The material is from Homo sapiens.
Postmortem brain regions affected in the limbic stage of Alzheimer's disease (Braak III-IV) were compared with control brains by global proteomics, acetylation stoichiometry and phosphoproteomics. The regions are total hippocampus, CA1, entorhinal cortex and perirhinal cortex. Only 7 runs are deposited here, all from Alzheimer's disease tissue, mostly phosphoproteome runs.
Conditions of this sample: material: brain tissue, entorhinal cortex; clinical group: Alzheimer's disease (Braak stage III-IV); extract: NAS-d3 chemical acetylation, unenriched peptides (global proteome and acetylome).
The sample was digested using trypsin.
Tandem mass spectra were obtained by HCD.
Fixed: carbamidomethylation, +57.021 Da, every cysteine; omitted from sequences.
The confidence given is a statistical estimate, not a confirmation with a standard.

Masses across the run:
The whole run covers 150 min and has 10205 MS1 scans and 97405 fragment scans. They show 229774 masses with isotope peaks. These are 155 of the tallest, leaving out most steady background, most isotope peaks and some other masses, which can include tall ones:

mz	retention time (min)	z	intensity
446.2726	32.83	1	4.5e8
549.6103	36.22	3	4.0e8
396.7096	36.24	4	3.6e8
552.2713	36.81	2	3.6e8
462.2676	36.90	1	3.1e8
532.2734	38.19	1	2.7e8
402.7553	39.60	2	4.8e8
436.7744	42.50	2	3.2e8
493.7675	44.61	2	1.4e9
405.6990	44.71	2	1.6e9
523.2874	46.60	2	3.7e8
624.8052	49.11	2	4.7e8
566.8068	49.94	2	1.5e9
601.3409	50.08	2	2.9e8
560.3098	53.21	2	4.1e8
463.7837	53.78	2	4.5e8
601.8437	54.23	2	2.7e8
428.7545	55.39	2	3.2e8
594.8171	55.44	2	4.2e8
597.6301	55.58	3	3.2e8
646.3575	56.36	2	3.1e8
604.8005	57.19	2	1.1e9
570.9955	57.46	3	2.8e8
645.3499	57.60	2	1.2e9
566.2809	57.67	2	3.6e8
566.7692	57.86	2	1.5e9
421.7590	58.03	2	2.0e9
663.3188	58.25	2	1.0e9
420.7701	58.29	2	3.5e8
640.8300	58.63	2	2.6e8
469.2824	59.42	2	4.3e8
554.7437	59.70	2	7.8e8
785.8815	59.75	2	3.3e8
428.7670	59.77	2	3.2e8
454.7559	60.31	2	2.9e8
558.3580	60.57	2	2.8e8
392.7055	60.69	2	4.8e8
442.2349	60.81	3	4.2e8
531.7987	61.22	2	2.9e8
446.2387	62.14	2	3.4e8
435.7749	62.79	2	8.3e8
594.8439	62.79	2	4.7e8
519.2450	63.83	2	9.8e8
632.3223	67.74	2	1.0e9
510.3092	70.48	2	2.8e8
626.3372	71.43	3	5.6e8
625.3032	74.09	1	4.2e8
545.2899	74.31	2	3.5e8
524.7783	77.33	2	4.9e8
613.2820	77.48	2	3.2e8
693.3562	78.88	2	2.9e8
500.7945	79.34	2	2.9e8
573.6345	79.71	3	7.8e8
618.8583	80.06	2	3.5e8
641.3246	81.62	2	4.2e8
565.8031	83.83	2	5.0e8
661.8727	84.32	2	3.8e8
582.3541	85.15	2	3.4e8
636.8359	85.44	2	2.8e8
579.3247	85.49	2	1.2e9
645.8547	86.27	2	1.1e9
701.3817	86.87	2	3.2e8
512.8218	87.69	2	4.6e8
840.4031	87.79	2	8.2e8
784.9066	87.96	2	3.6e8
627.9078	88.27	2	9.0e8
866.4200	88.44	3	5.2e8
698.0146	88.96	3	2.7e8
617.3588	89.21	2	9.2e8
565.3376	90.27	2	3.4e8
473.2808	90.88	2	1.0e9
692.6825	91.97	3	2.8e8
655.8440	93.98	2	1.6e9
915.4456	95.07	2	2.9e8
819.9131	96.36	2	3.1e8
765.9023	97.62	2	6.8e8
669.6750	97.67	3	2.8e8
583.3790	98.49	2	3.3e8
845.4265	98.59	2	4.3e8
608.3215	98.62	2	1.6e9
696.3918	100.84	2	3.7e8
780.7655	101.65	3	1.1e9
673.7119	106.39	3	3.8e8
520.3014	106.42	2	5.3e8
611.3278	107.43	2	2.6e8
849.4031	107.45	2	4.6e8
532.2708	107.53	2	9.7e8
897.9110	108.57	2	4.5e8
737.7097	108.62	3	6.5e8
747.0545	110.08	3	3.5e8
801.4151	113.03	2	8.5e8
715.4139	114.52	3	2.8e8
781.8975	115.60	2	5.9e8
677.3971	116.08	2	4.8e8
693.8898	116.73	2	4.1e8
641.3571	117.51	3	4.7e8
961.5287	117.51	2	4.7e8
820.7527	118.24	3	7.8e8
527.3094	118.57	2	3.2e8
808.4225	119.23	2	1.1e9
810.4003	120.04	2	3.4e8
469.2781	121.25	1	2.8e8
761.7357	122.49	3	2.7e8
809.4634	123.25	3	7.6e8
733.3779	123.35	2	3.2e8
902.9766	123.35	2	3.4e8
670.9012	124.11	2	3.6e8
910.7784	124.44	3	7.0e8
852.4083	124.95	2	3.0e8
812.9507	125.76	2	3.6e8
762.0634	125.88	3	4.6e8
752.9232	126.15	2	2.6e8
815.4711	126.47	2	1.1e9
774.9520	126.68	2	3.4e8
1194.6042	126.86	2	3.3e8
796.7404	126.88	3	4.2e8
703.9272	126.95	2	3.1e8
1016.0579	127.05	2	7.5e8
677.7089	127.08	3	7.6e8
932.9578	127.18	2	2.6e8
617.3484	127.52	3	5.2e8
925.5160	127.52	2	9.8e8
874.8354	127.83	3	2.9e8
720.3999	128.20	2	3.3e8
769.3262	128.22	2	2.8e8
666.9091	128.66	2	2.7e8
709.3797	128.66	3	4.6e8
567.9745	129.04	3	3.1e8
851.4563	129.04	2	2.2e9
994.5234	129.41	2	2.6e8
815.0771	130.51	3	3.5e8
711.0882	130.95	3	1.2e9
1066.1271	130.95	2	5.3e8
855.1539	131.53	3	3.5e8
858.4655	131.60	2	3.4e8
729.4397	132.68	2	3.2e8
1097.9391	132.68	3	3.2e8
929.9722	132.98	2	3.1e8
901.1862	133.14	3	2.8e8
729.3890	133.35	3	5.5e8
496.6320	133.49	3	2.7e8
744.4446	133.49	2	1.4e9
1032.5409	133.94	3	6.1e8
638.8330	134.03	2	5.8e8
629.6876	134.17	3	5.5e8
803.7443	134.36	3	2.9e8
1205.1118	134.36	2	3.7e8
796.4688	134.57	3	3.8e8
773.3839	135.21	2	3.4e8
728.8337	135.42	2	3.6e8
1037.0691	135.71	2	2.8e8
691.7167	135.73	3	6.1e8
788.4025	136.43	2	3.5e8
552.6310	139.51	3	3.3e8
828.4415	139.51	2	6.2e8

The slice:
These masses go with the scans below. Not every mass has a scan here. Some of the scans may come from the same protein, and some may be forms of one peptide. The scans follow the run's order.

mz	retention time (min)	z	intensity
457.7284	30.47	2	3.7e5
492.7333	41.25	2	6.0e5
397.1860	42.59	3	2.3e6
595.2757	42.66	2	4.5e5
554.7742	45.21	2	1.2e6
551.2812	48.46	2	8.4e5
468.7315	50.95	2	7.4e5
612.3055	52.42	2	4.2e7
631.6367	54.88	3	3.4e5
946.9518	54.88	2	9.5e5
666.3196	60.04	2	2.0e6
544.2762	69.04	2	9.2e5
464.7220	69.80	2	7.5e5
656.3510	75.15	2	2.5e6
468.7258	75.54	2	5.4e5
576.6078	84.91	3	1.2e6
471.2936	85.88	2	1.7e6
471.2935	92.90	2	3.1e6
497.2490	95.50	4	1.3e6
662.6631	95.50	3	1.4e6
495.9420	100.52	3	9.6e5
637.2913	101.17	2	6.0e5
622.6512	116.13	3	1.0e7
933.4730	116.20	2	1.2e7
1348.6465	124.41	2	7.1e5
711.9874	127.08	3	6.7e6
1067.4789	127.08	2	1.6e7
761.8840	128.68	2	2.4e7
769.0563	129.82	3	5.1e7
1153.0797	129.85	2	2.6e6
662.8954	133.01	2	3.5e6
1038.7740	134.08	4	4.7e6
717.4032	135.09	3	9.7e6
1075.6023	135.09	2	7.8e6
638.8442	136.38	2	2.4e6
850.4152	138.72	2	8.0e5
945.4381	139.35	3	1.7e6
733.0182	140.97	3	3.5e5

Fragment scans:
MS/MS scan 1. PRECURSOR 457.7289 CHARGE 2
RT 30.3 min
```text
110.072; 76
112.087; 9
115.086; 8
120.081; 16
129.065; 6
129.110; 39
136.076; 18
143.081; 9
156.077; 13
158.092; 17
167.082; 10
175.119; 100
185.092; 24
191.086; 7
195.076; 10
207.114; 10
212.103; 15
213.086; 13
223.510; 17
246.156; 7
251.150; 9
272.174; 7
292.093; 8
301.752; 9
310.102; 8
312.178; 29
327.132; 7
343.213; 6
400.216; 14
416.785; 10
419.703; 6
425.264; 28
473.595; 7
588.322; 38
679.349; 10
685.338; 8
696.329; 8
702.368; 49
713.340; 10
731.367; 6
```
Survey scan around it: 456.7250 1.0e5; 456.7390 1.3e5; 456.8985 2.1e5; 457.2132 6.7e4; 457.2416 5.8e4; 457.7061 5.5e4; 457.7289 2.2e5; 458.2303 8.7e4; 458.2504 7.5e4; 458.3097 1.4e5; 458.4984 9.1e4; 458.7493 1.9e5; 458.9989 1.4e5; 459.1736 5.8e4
Proposed peptides:
* DPNYLHR, 99%
Fragment assignments:
  110.072 imm. H
  112.087 imm. R-NH3
  136.076 imm. Y
  158.092 y1-NH3
  175.119 y1
  185.092 a2
  195.076 b2-H2O
  212.103 int PN
  213.086 b2
  251.150 int LH
  310.102 b3-NH3
  312.178 y2
  327.132 b3
  400.216 y6++
  425.264 y3
  588.322 y4
  685.338 y5-NH3
  702.368 y5

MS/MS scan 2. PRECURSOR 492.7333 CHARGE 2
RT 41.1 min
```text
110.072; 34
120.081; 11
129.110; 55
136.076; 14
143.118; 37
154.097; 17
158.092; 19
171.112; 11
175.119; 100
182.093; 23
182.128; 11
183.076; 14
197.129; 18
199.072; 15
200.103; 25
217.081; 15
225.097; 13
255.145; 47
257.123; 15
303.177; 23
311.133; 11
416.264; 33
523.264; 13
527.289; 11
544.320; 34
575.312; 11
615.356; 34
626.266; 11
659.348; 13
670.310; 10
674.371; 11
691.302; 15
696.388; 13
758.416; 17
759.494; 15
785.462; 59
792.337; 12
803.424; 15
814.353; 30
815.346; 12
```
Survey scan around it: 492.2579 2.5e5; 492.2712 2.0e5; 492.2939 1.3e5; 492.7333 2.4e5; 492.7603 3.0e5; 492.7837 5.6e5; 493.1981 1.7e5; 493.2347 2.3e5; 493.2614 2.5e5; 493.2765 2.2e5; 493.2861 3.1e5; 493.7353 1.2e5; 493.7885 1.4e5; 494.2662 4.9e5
Proposed peptides:
* AVSTSFGCR, 30%
Fragment assignments:
  120.081 imm. F
  143.118 a2
  158.092 y1-NH3
  171.112 b2
  175.119 y1
  626.266 y5
  792.337 b8-H2O
  814.353 y7

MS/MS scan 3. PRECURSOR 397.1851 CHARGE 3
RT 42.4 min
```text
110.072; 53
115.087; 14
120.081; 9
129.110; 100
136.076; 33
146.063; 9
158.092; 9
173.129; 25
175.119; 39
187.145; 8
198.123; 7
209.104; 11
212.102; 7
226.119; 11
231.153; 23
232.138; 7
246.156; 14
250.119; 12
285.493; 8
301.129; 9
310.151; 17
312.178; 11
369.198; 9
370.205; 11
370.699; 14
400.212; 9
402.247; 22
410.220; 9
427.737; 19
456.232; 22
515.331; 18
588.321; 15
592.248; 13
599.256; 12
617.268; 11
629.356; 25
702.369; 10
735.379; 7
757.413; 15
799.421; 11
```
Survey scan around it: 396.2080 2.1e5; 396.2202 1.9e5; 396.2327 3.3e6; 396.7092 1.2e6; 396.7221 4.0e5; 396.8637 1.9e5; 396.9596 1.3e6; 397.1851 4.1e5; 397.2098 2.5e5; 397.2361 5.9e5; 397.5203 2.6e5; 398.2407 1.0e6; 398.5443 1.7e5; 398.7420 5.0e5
Against scan 1, the neutral mass is about 275.09 Da heavier. Recurring here: that scan's y1, y2, y4, y5 and y6++.
Proposed peptides:
* MSGDPNYLHR, 99%
Fragment assignments:
  110.072 imm. H
  136.076 imm. Y
  158.092 y1-NH3
  175.119 y1
  312.178 y2
  400.212 y6++
  588.321 y4
  702.369 y5
  799.421 y6

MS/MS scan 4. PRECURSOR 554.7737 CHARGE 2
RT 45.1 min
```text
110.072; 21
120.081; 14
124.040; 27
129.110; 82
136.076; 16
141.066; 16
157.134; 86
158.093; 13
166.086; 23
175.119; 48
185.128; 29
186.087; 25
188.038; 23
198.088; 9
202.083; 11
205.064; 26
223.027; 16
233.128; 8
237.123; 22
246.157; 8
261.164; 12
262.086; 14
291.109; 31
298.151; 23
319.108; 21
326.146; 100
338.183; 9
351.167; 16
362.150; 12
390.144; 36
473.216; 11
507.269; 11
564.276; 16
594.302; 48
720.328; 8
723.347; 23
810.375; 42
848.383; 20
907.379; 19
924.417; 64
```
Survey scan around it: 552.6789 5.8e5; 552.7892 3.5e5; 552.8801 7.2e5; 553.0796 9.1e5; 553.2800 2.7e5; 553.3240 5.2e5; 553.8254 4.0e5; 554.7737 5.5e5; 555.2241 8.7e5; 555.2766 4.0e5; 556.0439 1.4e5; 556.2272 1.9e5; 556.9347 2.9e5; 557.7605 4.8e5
Proposed peptides:
* ALNSESNFAR, 99%
Fragment assignments:
  120.081 imm. F
  157.134 a2
  158.093 y1-NH3
  175.119 y1
  185.128 b2
  246.157 y2
  507.269 y4
  594.302 y5
  723.347 y6
  810.375 y7
  924.417 y8

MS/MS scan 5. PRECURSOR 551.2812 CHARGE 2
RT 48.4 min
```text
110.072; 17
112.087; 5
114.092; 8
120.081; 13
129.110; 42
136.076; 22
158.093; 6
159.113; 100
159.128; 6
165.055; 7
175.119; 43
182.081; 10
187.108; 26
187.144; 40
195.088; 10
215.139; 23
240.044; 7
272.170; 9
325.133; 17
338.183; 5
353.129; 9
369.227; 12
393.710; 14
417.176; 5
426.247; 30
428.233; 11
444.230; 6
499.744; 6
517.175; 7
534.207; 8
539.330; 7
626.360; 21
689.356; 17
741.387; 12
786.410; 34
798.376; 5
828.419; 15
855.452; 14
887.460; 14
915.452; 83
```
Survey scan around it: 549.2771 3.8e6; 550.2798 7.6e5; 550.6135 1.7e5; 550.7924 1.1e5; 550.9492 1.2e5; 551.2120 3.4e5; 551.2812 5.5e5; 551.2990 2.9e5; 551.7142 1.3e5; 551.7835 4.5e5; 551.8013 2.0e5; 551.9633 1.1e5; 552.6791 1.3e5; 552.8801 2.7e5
Proposed peptides:
* SVSSDSLGPPR, 99%
Fragment assignments:
  112.087 imm. R-NH3
  158.093 y1-NH3
  159.113 a2
  175.119 y1
  187.108 b2
  272.170 y2
  369.227 y3
  426.247 y4
  539.330 y5
  626.360 y6
  741.387 y7
  828.419 y8
  915.452 y9

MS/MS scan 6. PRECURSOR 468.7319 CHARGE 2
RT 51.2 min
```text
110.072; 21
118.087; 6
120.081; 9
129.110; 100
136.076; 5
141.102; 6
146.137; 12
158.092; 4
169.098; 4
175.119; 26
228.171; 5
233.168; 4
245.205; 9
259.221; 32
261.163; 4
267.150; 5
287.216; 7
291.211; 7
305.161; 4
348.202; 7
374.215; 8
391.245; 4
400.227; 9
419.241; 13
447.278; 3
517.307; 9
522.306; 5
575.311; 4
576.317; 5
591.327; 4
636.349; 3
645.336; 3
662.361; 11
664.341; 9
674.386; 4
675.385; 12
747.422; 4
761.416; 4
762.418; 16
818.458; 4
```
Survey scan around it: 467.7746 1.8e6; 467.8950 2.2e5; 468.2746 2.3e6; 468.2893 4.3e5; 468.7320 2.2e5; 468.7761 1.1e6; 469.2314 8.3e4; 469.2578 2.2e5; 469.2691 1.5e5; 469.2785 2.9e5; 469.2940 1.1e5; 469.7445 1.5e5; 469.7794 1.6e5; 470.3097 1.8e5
Proposed peptides:
* DNGQFLSR, 90%
Fragment assignments:
  120.081 imm. F
  158.092 y1-NH3
  175.119 y1
  522.306 y4

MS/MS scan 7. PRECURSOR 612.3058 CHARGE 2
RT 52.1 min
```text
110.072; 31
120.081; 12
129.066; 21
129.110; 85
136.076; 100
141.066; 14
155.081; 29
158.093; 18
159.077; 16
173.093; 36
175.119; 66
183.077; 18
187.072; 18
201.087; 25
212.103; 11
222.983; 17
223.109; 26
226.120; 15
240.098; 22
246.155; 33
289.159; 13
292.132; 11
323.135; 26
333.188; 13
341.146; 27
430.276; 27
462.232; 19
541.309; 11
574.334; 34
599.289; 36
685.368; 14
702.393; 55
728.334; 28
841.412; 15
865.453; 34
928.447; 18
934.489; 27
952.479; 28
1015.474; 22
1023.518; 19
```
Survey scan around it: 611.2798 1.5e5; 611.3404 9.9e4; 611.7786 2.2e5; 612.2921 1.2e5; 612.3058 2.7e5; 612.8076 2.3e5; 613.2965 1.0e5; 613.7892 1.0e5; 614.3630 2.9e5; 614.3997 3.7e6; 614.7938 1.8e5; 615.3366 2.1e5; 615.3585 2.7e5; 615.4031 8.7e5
Proposed peptides: no confident match

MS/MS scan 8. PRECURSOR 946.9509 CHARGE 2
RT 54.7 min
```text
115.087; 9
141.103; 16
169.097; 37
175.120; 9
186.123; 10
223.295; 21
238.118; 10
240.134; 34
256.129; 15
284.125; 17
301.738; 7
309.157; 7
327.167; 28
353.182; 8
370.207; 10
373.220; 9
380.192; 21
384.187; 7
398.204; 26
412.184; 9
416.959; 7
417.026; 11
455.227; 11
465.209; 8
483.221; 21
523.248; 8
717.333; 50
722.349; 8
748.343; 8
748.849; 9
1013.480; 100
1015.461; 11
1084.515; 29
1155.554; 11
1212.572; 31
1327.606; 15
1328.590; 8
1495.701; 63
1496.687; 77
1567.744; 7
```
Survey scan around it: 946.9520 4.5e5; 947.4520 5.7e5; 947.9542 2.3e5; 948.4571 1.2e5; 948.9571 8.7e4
Proposed peptides:
* ASPAAPADGAAPAQPSCPTR, 98%
Fragment assignments:
  141.103 int PA-CO
  169.097 int PA
  175.120 y1
  238.118 b3-H2O
  240.134 int PAA
  256.129 b3
  284.125 int PAD
  309.157 b4-H2O
  327.167 b4
  370.207 a5
  373.220 y3
  380.192 b5-H2O
  384.187 int AQPS
  398.204 b5
  412.184 int PADGA
  483.221 int PADGAA
  523.248 int PAAPAD
  717.333 y6
  748.343 y15++
  748.849 y15++ 13C
  1013.480 y9
  1084.515 y10
  1155.554 y11
  1212.572 y12
  1327.606 y13
  1495.701 y15

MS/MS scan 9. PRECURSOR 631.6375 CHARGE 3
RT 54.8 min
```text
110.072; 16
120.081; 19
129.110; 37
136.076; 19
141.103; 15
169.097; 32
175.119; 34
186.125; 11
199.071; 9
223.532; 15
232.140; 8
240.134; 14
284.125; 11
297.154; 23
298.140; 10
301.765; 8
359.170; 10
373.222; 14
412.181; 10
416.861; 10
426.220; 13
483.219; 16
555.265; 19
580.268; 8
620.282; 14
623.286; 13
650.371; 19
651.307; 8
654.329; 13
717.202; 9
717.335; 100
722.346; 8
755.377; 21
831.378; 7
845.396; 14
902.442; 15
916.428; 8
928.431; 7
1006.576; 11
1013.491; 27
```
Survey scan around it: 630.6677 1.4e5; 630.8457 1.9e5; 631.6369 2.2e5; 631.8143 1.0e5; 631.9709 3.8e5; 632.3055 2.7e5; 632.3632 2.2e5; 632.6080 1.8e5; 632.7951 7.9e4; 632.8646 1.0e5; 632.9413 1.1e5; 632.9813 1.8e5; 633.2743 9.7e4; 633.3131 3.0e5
Same neutral mass as scan 8, at another charge and at about the same time. Recurring here: scan 8's y1, y3, y6 and y9.
Proposed peptides:
* ASPAAPADGAAPAQPSCPTR, 90%
Fragment assignments:
  175.119 y1
  240.134 int PAA
  284.125 int PAD
  297.154 int PAQ
  359.170 y6++
  373.222 y3
  412.181 int PADGA
  483.219 int PADGAA
  620.282 y5
  717.335 y6
  845.396 y7
  902.442 y19-H2O++
  916.428 y8
  1013.491 y9

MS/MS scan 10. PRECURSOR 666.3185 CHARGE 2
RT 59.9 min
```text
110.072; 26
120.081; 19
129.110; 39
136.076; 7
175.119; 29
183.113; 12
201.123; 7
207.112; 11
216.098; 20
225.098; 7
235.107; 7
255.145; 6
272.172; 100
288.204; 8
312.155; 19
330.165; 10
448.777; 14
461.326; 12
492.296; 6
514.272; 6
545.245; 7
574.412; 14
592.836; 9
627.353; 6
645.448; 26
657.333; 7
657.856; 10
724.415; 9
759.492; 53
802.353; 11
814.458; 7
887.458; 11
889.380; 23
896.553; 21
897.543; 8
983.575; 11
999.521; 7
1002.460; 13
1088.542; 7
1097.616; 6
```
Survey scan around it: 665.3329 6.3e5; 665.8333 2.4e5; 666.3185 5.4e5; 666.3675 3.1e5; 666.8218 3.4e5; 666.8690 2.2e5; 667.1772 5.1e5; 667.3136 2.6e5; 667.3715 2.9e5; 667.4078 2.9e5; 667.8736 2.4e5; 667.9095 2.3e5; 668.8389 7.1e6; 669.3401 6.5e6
Proposed peptides:
* ISELSGCTPDPR, 99%
Fragment assignments:
  175.119 y1
  183.113 b2-H2O
  201.123 b2
  255.145 y2-NH3
  272.172 y2
  312.155 b3-H2O
  330.165 b3
  802.353 y7
  889.380 y8
  1002.460 y9

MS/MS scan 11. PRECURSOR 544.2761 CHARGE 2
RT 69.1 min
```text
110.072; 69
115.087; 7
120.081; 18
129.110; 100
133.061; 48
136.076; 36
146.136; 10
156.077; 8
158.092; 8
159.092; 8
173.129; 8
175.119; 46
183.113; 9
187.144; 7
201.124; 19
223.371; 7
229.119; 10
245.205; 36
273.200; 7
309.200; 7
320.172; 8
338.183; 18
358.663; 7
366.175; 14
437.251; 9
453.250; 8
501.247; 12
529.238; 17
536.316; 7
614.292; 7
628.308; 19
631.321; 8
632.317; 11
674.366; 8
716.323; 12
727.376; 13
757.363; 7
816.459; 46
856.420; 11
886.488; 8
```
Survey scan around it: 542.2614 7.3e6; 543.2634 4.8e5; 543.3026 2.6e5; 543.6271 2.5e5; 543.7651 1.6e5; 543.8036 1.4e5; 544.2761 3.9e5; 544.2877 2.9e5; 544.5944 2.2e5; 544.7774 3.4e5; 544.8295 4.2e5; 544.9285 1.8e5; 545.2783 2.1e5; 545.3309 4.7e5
Proposed peptides:
* IDHYVVEVN, 99%
Fragment assignments:
  110.072 imm. H
  133.061 y1
  136.076 imm. Y
  201.124 a2
  229.119 b2
  338.183 a3
  366.175 b3
  501.247 a4
  529.238 b4
  628.308 b5
  727.376 b6
  856.420 b7

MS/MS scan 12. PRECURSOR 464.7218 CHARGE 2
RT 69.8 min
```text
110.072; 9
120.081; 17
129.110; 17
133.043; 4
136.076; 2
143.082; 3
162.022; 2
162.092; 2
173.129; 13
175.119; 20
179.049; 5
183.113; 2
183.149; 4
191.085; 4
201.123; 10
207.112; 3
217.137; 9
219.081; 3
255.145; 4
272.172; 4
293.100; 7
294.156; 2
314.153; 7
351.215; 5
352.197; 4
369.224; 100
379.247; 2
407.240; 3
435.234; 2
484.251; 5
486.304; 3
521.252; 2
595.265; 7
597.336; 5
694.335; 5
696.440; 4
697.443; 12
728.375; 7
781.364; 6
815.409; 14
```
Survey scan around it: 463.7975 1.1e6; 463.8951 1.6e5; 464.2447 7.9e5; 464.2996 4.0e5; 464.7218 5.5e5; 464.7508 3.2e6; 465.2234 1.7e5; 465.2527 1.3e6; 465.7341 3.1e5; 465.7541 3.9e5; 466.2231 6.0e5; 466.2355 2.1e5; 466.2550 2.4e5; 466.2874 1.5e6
Proposed peptides:
* FSVCYPR, 99%
Fragment assignments:
  120.081 imm. F
  133.043 imm. C(cam)
  136.076 imm. Y
  175.119 y1
  207.112 a2
  255.145 y2-NH3
  272.172 y2
  435.234 y3
  595.265 y4
  694.335 y5
  781.364 y6

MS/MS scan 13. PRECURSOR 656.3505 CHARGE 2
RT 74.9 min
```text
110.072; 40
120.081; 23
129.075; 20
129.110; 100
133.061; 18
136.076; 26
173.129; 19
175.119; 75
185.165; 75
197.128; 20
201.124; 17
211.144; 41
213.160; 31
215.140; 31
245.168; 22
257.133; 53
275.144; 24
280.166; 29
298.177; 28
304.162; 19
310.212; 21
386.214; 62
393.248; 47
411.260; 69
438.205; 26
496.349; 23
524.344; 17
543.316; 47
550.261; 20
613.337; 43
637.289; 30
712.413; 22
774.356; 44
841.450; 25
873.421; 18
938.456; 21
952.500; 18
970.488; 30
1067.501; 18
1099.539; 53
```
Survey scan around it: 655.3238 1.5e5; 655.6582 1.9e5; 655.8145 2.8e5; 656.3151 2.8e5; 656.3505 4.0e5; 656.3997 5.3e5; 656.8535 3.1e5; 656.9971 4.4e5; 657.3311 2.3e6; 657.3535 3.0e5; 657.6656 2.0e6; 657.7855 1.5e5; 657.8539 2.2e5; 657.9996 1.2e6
Proposed peptides:
* LVEEEVNIPNR, 99%
Fragment assignments:
  175.119 y1
  185.165 a2
  213.160 b2
  386.214 y3
  613.337 y5
  712.413 y6
  841.450 y7
  970.488 y8
  1099.539 y9

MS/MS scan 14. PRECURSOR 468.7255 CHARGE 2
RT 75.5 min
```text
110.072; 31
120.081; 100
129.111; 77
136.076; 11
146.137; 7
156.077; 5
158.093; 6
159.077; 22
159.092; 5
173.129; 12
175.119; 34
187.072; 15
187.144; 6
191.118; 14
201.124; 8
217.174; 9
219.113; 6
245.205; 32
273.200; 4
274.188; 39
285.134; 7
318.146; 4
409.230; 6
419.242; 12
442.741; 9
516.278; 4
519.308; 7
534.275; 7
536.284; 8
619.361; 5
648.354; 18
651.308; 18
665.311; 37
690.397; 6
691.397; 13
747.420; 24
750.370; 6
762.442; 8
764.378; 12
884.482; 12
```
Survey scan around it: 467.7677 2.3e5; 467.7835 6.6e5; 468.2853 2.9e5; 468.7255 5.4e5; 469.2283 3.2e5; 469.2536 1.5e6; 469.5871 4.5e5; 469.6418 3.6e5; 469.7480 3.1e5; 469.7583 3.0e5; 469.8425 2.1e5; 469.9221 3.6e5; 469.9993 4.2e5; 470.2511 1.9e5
Proposed peptides:
* DAVDFDVR, 99%
Fragment assignments:
  120.081 imm. F
  158.093 y1-NH3
  159.077 a2
  175.119 y1
  187.072 b2
  274.188 y2
  536.284 y4
  651.308 y5

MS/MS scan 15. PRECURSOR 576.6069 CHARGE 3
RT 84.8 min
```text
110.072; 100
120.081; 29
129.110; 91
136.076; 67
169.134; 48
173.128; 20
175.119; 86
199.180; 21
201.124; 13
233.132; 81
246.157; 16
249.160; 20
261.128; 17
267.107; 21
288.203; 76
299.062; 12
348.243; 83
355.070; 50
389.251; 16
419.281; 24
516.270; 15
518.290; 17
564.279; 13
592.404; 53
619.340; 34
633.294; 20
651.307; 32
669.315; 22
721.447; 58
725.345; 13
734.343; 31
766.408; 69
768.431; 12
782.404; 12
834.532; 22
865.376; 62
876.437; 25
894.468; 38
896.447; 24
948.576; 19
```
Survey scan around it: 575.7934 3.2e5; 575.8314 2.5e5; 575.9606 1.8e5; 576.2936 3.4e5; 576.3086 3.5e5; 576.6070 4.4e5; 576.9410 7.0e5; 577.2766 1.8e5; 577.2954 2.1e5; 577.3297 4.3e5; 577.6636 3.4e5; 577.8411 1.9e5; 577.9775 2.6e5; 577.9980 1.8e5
Proposed peptides:
* M[Oxidation]LGYTDHQFTELTR, 99%
Fragment assignments:
  110.072 imm. H
  120.081 imm. F
  136.076 imm. Y
  175.119 y1
  233.132 a2
  261.128 b2
  389.251 y3
  516.270 y8++
  518.290 y4
  619.340 y5
  725.345 y12-H2O++
  734.343 y12++
  766.408 y6
  894.468 y7

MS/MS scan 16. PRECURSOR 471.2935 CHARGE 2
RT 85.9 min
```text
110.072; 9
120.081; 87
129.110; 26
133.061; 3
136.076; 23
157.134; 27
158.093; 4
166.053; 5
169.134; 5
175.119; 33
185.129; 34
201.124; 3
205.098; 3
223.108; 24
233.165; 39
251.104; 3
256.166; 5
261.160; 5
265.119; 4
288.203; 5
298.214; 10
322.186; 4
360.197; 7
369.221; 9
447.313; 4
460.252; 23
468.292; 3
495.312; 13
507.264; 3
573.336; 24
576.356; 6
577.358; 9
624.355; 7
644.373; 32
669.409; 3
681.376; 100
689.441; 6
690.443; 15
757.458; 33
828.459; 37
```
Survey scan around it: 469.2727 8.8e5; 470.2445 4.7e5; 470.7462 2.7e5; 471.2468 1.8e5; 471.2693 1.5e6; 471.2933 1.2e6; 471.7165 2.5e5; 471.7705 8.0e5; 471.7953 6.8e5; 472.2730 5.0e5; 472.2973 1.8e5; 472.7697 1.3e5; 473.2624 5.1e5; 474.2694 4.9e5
Proposed peptides:
* IALALGVER, 99%
Fragment assignments:
  157.134 a2
  158.093 y1-NH3
  175.119 y1
  185.129 b2
  256.166 int ALA
  298.214 b3
  460.252 y4
  573.336 y5
  644.373 y6
  757.458 y7

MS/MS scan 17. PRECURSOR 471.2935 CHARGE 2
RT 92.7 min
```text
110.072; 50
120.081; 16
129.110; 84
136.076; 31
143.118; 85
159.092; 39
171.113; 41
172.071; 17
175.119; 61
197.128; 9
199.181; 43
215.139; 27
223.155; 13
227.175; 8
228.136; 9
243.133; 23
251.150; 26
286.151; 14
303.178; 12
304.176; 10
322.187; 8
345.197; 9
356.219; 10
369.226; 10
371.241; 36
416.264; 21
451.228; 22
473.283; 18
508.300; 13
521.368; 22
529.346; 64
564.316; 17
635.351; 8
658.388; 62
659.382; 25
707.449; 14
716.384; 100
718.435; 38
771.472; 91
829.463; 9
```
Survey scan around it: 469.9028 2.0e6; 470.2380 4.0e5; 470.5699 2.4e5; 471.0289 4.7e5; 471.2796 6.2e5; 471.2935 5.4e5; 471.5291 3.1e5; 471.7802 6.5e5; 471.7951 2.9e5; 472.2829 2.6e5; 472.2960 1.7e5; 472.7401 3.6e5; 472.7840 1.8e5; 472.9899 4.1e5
Proposed peptides:
* AVLELLQR, 95%
Fragment assignments:
  143.118 a2
  171.113 b2
  175.119 y1
  286.151 y2-NH3
  303.178 y2
  356.219 int LEL
  416.264 y3
  529.346 y4
  658.388 y5
  771.472 y6

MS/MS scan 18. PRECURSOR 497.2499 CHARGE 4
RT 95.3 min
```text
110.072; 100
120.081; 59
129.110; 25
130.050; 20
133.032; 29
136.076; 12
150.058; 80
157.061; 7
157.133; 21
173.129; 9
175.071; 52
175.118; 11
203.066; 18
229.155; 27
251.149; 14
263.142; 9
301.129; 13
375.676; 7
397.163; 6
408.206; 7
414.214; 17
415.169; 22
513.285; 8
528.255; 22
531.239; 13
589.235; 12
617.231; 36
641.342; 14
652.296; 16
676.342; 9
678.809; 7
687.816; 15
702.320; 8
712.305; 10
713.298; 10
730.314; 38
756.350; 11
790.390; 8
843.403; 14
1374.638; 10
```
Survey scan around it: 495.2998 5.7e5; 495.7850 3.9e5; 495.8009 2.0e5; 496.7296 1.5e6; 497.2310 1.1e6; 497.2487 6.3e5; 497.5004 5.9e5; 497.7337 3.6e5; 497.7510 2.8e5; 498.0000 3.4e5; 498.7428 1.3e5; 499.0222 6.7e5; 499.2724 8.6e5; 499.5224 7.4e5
Proposed peptides:
* AISHEHSPSDLEAHFVPL, 70%
Fragment assignments:
  110.072 imm. H
  120.081 imm. F
  157.133 a2
  229.155 y2
  531.239 b10++
  652.296 b12++
  678.809 b13-H2O++
  687.816 b13++
  756.350 b14++
  1374.638 b13

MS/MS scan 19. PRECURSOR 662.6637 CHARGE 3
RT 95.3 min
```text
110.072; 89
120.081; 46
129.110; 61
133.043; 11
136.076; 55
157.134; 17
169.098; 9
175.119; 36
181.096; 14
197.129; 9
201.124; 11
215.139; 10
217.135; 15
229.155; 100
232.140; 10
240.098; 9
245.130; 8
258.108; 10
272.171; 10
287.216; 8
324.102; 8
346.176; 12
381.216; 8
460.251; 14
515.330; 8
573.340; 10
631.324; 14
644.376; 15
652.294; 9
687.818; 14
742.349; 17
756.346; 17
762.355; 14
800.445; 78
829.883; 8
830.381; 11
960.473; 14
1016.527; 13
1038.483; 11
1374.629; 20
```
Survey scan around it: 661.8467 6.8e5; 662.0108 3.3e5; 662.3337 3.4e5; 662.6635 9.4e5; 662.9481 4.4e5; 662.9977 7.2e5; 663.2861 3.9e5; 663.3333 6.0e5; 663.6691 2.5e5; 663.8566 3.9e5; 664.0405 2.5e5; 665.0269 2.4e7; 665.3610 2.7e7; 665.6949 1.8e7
Proposed peptides:
* AISHEHSPSDLEAHFVPL, 85%
Fragment assignments:
  110.072 imm. H
  120.081 imm. F
  157.134 a2
  229.155 y2
  652.294 b12++
  687.818 b13++
  756.346 b14++
  762.355 b7
  829.883 b15++
  830.381 b15++ 13C
  1374.629 b13

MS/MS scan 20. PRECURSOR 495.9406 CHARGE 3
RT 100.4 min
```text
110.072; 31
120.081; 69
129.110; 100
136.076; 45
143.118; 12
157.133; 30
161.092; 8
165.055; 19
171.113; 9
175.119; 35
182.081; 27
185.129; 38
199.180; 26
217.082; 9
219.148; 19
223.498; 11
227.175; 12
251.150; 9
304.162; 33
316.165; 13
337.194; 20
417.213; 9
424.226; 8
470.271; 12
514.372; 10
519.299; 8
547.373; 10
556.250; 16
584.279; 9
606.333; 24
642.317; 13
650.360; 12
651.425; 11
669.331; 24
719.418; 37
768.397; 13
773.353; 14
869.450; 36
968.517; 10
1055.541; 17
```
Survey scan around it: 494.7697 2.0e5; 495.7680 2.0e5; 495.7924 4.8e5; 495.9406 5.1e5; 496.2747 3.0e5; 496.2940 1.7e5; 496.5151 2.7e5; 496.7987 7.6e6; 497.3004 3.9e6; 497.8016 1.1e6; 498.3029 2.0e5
Proposed peptides:
* IAVFSVTVLHDER, 99%
Fragment assignments:
  110.072 imm. H
  120.081 imm. F
  143.118 int AV-CO
  157.133 a2
  171.113 int AV
  175.119 y1
  185.129 b2
  251.150 int LH
  304.162 y2
  556.250 y4
  669.331 y5
  768.397 y6
  869.450 y7
  968.517 y8
  1055.541 y9

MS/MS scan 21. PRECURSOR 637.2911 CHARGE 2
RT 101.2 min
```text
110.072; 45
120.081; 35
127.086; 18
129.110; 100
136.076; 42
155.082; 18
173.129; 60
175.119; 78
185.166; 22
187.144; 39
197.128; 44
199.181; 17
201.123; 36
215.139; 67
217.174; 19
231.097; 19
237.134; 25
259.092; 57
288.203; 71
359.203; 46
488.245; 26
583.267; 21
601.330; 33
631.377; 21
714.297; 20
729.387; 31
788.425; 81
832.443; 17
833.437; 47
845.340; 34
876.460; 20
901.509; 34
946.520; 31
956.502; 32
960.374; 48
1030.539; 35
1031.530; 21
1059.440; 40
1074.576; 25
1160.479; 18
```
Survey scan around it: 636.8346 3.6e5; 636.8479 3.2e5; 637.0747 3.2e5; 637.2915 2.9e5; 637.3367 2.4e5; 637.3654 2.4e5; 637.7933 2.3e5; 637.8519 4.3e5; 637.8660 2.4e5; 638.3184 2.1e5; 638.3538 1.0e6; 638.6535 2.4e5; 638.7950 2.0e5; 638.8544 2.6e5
Proposed peptides:
* ITVDMMYGGMR, 99%
Fragment assignments:
  136.076 imm. Y
  175.119 y1
  187.144 a2
  197.128 b2-H2O
  215.139 b2
  583.267 y5
  714.297 y6
  845.340 y7
  960.374 y8
  1059.440 y9
  1160.479 y10

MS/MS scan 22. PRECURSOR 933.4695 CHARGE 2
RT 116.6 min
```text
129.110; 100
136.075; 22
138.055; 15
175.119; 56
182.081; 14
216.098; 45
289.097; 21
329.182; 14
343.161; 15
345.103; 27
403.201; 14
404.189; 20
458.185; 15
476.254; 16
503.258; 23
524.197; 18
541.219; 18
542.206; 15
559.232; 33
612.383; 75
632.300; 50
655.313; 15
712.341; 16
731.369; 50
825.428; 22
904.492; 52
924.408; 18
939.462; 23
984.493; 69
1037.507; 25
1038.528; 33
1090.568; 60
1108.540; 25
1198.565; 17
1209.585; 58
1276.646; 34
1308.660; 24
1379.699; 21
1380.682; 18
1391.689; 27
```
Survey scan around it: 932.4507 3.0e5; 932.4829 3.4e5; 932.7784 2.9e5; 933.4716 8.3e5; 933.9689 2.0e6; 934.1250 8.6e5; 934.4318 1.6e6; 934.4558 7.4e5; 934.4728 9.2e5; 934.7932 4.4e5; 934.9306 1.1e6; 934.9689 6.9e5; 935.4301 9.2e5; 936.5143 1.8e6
Proposed peptides:
* SQLSAAVTALNSESNFAR, 99%
Fragment assignments:
  175.119 y1
  216.098 b2
  329.182 b3
  924.408 y8
  1037.507 y9
  1108.540 y10
  1209.585 y11
  1308.660 y12
  1379.699 y13

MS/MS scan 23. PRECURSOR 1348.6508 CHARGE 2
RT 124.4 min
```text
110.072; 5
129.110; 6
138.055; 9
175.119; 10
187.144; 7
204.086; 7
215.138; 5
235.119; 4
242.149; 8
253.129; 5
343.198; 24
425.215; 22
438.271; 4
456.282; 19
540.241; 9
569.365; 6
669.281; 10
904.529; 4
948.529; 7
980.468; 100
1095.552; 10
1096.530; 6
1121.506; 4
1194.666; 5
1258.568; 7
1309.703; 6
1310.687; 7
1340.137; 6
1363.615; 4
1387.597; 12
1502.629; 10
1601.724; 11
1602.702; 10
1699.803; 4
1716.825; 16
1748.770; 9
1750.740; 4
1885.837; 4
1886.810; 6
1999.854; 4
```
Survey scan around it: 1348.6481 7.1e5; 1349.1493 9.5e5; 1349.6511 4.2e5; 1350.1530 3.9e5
Proposed peptides:
* TIQLIQNHFVDEYDPTIEDSYR, 99%
Fragment assignments:
  110.072 imm. H
  175.119 y1
  187.144 a2
  215.138 b2
  242.149 int IQ
  343.198 b3
  425.215 y3
  438.271 b4-H2O
  456.282 b4
  540.241 y4
  569.365 b5
  669.281 y5
  948.529 b8
  980.468 y8
  1194.666 b10
  1258.568 y10
  1309.703 b11
  1340.137 parent-NH3++
  1387.597 y11
  1502.629 y12
  1699.803 b14-NH3
  1716.825 b14
  1748.770 y14
  1885.837 y15
  1999.854 y16

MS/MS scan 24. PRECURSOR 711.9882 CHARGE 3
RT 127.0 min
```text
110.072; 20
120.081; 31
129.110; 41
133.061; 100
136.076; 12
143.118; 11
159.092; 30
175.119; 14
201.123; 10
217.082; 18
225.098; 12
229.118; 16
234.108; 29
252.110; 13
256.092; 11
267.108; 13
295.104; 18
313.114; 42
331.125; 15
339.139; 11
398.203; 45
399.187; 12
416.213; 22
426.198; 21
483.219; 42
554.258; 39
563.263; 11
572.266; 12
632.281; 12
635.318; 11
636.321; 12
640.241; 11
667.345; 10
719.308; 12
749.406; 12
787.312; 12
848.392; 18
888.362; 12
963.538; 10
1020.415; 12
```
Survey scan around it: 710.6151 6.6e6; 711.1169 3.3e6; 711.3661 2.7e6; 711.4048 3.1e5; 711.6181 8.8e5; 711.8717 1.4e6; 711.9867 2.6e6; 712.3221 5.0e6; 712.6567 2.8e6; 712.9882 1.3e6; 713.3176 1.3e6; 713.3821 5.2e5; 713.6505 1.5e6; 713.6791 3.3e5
Proposed peptides:
* EGSGIGAIDSNLDWSHNFTN, 90%
Fragment assignments:
  110.072 imm. H
  120.081 imm. F
  133.061 y1
  159.092 imm. W
  201.123 int ID-CO
  217.082 y2-NH3
  225.098 int SH
  229.118 int ID
  234.108 y2
  252.110 int HN
  256.092 b3-H2O
  313.114 b4-H2O
  331.125 b4
  339.139 int SHN
  426.198 b5-H2O
  483.219 b6-H2O
  554.258 b7-H2O
  572.266 b7
  632.281 y5
  667.345 b8-H2O
  719.308 y6
  888.362 y7-NH3
  1020.415 y8

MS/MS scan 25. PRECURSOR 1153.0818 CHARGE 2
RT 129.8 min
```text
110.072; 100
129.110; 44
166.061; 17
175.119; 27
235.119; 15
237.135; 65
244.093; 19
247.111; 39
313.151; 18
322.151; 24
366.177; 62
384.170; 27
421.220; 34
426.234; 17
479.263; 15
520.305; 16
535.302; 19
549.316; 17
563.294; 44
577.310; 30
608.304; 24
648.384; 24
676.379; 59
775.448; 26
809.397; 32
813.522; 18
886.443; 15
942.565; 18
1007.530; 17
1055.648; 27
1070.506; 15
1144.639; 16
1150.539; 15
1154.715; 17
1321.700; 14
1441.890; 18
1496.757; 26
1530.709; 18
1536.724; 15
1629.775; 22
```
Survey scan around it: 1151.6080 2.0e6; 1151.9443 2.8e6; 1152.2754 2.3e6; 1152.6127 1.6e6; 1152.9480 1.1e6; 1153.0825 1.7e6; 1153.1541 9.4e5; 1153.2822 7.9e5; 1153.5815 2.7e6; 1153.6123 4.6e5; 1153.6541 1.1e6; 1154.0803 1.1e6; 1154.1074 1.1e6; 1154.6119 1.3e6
Proposed peptides:
* AALPSHVVTMLDNFPTNLHPM, 90%
Fragment assignments:
  110.072 imm. H
  247.111 y2
  313.151 int PTN
  322.151 int PSH
  384.170 y3
  421.220 int PSHV
  426.234 int PTNL
  549.316 a6
  563.294 int PTNLH
  577.310 b6
  648.384 a7
  676.379 b7
  775.448 b8
  809.397 y7
  1007.530 b10
  1070.506 y9
  1496.757 b14
  1530.709 y13
  1629.775 y14

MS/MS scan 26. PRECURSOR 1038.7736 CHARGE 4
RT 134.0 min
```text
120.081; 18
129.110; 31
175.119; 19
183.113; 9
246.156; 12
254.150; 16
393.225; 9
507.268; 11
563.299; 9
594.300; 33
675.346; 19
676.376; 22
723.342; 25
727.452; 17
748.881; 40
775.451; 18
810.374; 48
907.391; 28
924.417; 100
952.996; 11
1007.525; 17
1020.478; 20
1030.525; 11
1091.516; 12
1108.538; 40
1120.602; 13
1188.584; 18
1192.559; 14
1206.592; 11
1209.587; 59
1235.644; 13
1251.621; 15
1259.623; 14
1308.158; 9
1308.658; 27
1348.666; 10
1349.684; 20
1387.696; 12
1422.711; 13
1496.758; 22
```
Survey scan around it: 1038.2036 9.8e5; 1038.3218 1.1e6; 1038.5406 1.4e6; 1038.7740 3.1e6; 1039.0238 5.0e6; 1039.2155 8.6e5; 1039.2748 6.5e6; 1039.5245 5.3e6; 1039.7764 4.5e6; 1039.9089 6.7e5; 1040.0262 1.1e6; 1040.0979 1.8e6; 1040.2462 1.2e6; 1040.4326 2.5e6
Against scan 25, the neutral mass is about 1846.92 Da heavier. Recurring here: that scan's b7, b8, b10 and b14.
Proposed peptides:
* AALPSHVVTMLDNFPTNLHPMSQLSAAVTALNSESNFAR, 99%
Fragment assignments:
  120.081 imm. F
  175.119 y1
  246.156 y2
  393.225 y3
  507.268 y4
  594.300 y5
  675.346 b13++
  676.376 b7
  723.342 y6
  748.881 b14++
  775.451 b8
  810.374 y7
  907.391 y8-NH3
  924.417 y8
  1007.525 b10
  1020.478 y9-NH3
  1091.516 y10-NH3
  1108.538 y10
  1192.559 y11-NH3
  1209.587 y11
  1235.644 b12
  1251.621 b23++
  1308.158 b24++
  1308.658 y12
  1349.684 b13
  1422.711 b27++
  1496.758 b14

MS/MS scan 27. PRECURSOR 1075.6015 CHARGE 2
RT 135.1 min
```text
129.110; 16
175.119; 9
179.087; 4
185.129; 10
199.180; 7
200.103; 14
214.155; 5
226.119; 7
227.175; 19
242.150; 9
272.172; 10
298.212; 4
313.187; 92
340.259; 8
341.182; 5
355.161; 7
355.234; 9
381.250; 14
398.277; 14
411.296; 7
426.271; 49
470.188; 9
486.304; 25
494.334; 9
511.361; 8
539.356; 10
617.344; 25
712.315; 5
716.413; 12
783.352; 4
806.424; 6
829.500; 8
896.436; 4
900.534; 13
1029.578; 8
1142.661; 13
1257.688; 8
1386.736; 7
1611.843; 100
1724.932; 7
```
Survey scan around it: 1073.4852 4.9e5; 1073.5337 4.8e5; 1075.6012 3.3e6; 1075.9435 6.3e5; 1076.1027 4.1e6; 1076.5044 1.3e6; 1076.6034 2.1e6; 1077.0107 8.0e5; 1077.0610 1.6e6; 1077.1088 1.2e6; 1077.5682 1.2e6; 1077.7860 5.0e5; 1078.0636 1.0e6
Proposed peptides:
* IAQLLPQEDLEALVMPTLR, 99%
Fragment assignments:
  175.119 y1
  185.129 b2
  199.180 int LL-CO
  200.103 int AQ
  214.155 int QL-CO
  226.119 int PQ
  227.175 int LL
  242.150 int QL
  313.187 b3
  355.161 int PQE
  355.234 int QLL
  398.277 a4
  426.271 b4
  470.188 int PQED
  486.304 y4
  511.361 a5
  539.356 b5
  617.344 y5
  712.315 int PQEDLE
  716.413 y6
  806.424 y14++
  829.500 y7
  900.534 y8
  1029.578 y9
  1142.661 y10
  1257.688 y11
  1386.736 y12
  1611.843 y14
  1724.932 y15

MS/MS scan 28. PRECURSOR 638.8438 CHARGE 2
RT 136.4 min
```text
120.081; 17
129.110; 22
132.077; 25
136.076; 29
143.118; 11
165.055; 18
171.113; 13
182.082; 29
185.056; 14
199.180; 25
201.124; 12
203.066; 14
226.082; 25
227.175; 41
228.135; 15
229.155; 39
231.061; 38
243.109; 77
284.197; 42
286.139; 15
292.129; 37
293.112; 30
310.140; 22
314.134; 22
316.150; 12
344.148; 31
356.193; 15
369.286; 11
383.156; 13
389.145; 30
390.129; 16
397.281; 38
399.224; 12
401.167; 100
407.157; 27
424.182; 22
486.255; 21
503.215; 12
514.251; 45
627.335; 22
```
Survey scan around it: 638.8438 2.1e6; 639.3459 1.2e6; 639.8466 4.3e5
Proposed peptides:
* DDIGIILINQY, 99%
Fragment assignments:
  136.076 imm. Y
  143.118 int IG-CO
  171.113 int IG
  182.082 y1
  199.180 int II-CO
  203.066 a2
  227.175 int II
  228.135 int IN
  231.061 b2
  243.109 int NQ
  284.197 int IGI
  286.139 int DIG
  292.129 y2-H2O
  293.112 y2-NH3
  310.140 y2
  316.150 a3
  344.148 b3
  356.193 int INQ
  383.156 b4-H2O
  397.281 int IGII
  399.224 int DIGI
  401.167 b4
  407.157 y3-NH3
  424.182 y3
  486.255 a5
  514.251 b5
  627.335 b6

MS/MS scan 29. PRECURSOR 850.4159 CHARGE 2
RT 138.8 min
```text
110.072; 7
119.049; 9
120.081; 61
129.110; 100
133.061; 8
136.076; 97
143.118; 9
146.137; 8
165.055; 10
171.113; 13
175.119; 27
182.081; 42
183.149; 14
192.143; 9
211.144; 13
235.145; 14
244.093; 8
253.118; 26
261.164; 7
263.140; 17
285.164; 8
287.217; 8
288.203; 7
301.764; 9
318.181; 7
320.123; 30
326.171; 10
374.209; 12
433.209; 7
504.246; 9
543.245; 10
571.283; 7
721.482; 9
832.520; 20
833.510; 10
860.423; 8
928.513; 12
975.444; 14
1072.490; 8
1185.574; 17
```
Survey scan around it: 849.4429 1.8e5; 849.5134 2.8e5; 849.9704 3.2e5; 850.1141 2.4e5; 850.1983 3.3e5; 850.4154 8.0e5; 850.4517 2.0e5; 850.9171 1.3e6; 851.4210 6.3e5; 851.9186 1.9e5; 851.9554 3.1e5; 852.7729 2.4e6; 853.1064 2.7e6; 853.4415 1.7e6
Proposed peptides:
* DGFLADQLDPIYVAY, 99%
Fragment assignments:
  120.081 imm. F
  136.076 imm. Y
  143.118 int VA-CO
  171.113 int VA
  182.081 y1
  183.149 int PI-CO
  211.144 int PI
  235.145 int YV-CO
  244.093 int DQ
  253.118 y2
  263.140 int YV
  318.181 int GFL
  320.123 b3
  326.171 int LDP
  374.209 int PIY
  433.209 b4
  504.246 b5
  860.423 b8
  975.444 b9
  1072.490 b10
  1185.574 b11

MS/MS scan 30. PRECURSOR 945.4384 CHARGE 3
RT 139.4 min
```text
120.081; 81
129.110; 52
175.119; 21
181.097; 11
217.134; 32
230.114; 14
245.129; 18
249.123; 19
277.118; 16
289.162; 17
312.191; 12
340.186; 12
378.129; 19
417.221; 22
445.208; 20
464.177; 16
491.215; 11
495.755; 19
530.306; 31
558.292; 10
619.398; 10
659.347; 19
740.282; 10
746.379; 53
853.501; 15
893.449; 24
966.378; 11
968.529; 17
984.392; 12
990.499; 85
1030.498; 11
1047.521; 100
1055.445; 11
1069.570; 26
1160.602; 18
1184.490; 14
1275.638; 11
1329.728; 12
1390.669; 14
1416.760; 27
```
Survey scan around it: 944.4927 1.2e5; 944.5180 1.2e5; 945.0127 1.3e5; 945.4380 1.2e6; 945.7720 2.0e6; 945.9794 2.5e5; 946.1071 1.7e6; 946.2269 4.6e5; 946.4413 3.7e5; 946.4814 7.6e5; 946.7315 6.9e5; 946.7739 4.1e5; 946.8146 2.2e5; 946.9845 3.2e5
Proposed peptides:
* EFFGSGDPFAELFDDLGPFSELQNR, 99%
Fragment assignments:
  120.081 imm. F
  175.119 y1
  217.134 int PF-CO
  245.129 int PF
  249.123 a2
  277.118 b2
  289.162 y2
  378.129 int FDD
  417.221 y3
  445.208 int PFAE
  491.215 int LFDD
  495.755 y8++
  530.306 y4
  558.292 int PFAEL
  659.347 y5
  740.282 b7
  746.379 y6
  893.449 y7
  990.499 y8
  1030.498 y9-NH3
  1047.521 y9
  1055.445 b10
  1160.602 y10
  1184.490 b11
  1275.638 y11
  1390.669 y12

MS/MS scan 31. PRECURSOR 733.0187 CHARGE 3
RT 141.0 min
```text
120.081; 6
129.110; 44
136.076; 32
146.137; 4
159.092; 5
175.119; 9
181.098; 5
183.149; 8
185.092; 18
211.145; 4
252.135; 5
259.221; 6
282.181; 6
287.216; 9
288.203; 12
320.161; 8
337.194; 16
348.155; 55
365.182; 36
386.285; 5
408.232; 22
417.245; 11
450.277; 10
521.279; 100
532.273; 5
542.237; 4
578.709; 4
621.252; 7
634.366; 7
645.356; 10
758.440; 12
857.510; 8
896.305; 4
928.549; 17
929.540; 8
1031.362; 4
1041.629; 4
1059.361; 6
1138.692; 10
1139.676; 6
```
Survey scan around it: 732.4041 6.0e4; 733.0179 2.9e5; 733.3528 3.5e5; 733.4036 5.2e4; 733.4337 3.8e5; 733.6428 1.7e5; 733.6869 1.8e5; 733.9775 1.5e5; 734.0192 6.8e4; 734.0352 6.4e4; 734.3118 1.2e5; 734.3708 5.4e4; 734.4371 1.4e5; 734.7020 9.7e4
Proposed peptides:
* AAADGDDS[Phospho]LYPIAVLIDELR, 85%
* AAADGDDSLY[Phospho]PIAVLIDELR, 15%
Fragment assignments for the leading candidate:
  136.076 imm. Y
  175.119 y1
  282.181 int PIA
  288.203 y2
  417.245 y3
  532.273 y4
  645.356 y5
  758.440 y6
  857.510 y7
  896.305 b9
  928.549 y8
  1041.629 y9
  1059.361 b10
  1138.692 y10

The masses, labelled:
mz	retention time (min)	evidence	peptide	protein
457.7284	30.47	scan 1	DPNYLHR	PPP2R1A (or a close relative)
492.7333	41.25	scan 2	AVSTSFGCR (only a guess)	DIP2C, if the peptide is right
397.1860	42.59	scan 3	MSGDPNYLHR	PPP2R1A
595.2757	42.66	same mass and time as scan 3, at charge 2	MSGDPNYLHR	PPP2R1A
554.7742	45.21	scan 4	ALNSESNFAR	CS
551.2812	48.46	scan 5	SVSSDSLGPPR	CAMSAP3
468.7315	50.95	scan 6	DNGQFLSR	ADAP1
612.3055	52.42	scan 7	no label	-
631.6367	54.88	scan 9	ASPAAPADGAAPAQPSCPTR	a variant or close relative of CAMSAP3
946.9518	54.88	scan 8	ASPAAPADGAAPAQPSCPTR	a variant or close relative of CAMSAP3
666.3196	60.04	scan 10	ISELSGCTPDPR	L2HGDH
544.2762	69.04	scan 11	IDHYVVEVN	RBSN
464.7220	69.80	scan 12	FSVCYPR	PPP2R1A (or a close relative)
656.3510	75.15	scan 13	LVEEEVNIPNR	MAT2B
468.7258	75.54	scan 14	DAVDFDVR	ARFGEF1
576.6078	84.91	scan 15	M[Oxidation]LGYTDHQFTELTR	CS
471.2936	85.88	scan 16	IALALGVER	PPP2R1A (or a close relative)
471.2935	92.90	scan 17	AVLELLQR	ADAP1
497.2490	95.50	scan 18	AISHEHSPSDLEAHFVPL (uncertain)	PPP2R1A, if the peptide is right
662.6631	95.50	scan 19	AISHEHSPSDLEAHFVPL	PPP2R1A
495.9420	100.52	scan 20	IAVFSVTVLHDER	DIP2C
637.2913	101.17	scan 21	ITVDMMYGGMR	CS
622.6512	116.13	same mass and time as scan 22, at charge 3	SQLSAAVTALNSESNFAR	CS
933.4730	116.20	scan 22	SQLSAAVTALNSESNFAR	CS
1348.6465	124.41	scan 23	TIQLIQNHFVDEYDPTIEDSYR	HRAS (or a close relative)
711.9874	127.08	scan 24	EGSGIGAIDSNLDWSHNFTN	CS
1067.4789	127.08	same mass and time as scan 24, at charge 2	EGSGIGAIDSNLDWSHNFTN	CS
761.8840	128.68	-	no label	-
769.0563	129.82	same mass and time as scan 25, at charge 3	AALPSHVVTMLDNFPTNLHPM	CS
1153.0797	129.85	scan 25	AALPSHVVTMLDNFPTNLHPM	CS
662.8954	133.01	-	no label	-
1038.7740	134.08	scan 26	AALPSHVVTMLDNFPTNLHPMSQLSAAVTALNSESNFAR	CS
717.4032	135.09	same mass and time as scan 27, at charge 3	IAQLLPQEDLEALVMPTLR	PPP2R1A
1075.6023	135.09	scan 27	IAQLLPQEDLEALVMPTLR	PPP2R1A
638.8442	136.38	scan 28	DDIGIILINQY	ATP6V1F
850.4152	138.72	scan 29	DGFLADQLDPIYVAY	DIP2C (or a close relative)
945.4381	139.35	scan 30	EFFGSGDPFAELFDDLGPFSELQNR	DNAJB2
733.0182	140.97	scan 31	AAADGDDS[Phospho]LYPIAVLIDELR (site uncertain)	PPP2R1A

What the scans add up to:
- Scans 1, 3, 12, 16, 19, 27 and 31: 7 peptides of Serine/threonine-protein phosphatase 2A 65 kDa regulatory subunit A alpha isoform (PPP2R1A, P30153). These scans cover residues 2-21, 38-46, 114-131, 151-157, 231-249 and 489-498 of its 589 residues. 3 of the peptides could also come from a close relative. Scan 18 may belong here too.
- Scans 4, 15, 21, 22, 24, 25 and 26: 7 peptides of Citrate synthase, mitochondrial (CS, O75390). These scans cover residues 63-73, 145-183 and 223-256 of its 466 residues.
- Scans 5, 8 and 9: 2 peptides of Calmodulin-regulated spectrin-associated protein 3 (CAMSAP3, Q9P1Y5) or of its close relatives.
- Scans 6 and 17: 2 peptides of Arf-GAP with dual PH domain-containing protein 1 (ADAP1, O75689). These scans cover residues 8-15 and 142-149 of its 374 residues.
- Scans 20 and 29: 2 peptides of Disco-interacting protein 2 homolog C (DIP2C, Q9Y2E4). These scans cover residues 827-839 and 1540-1554 of its 1556 residues. 1 of the peptides could also come from a close relative. Scan 2 may belong here too.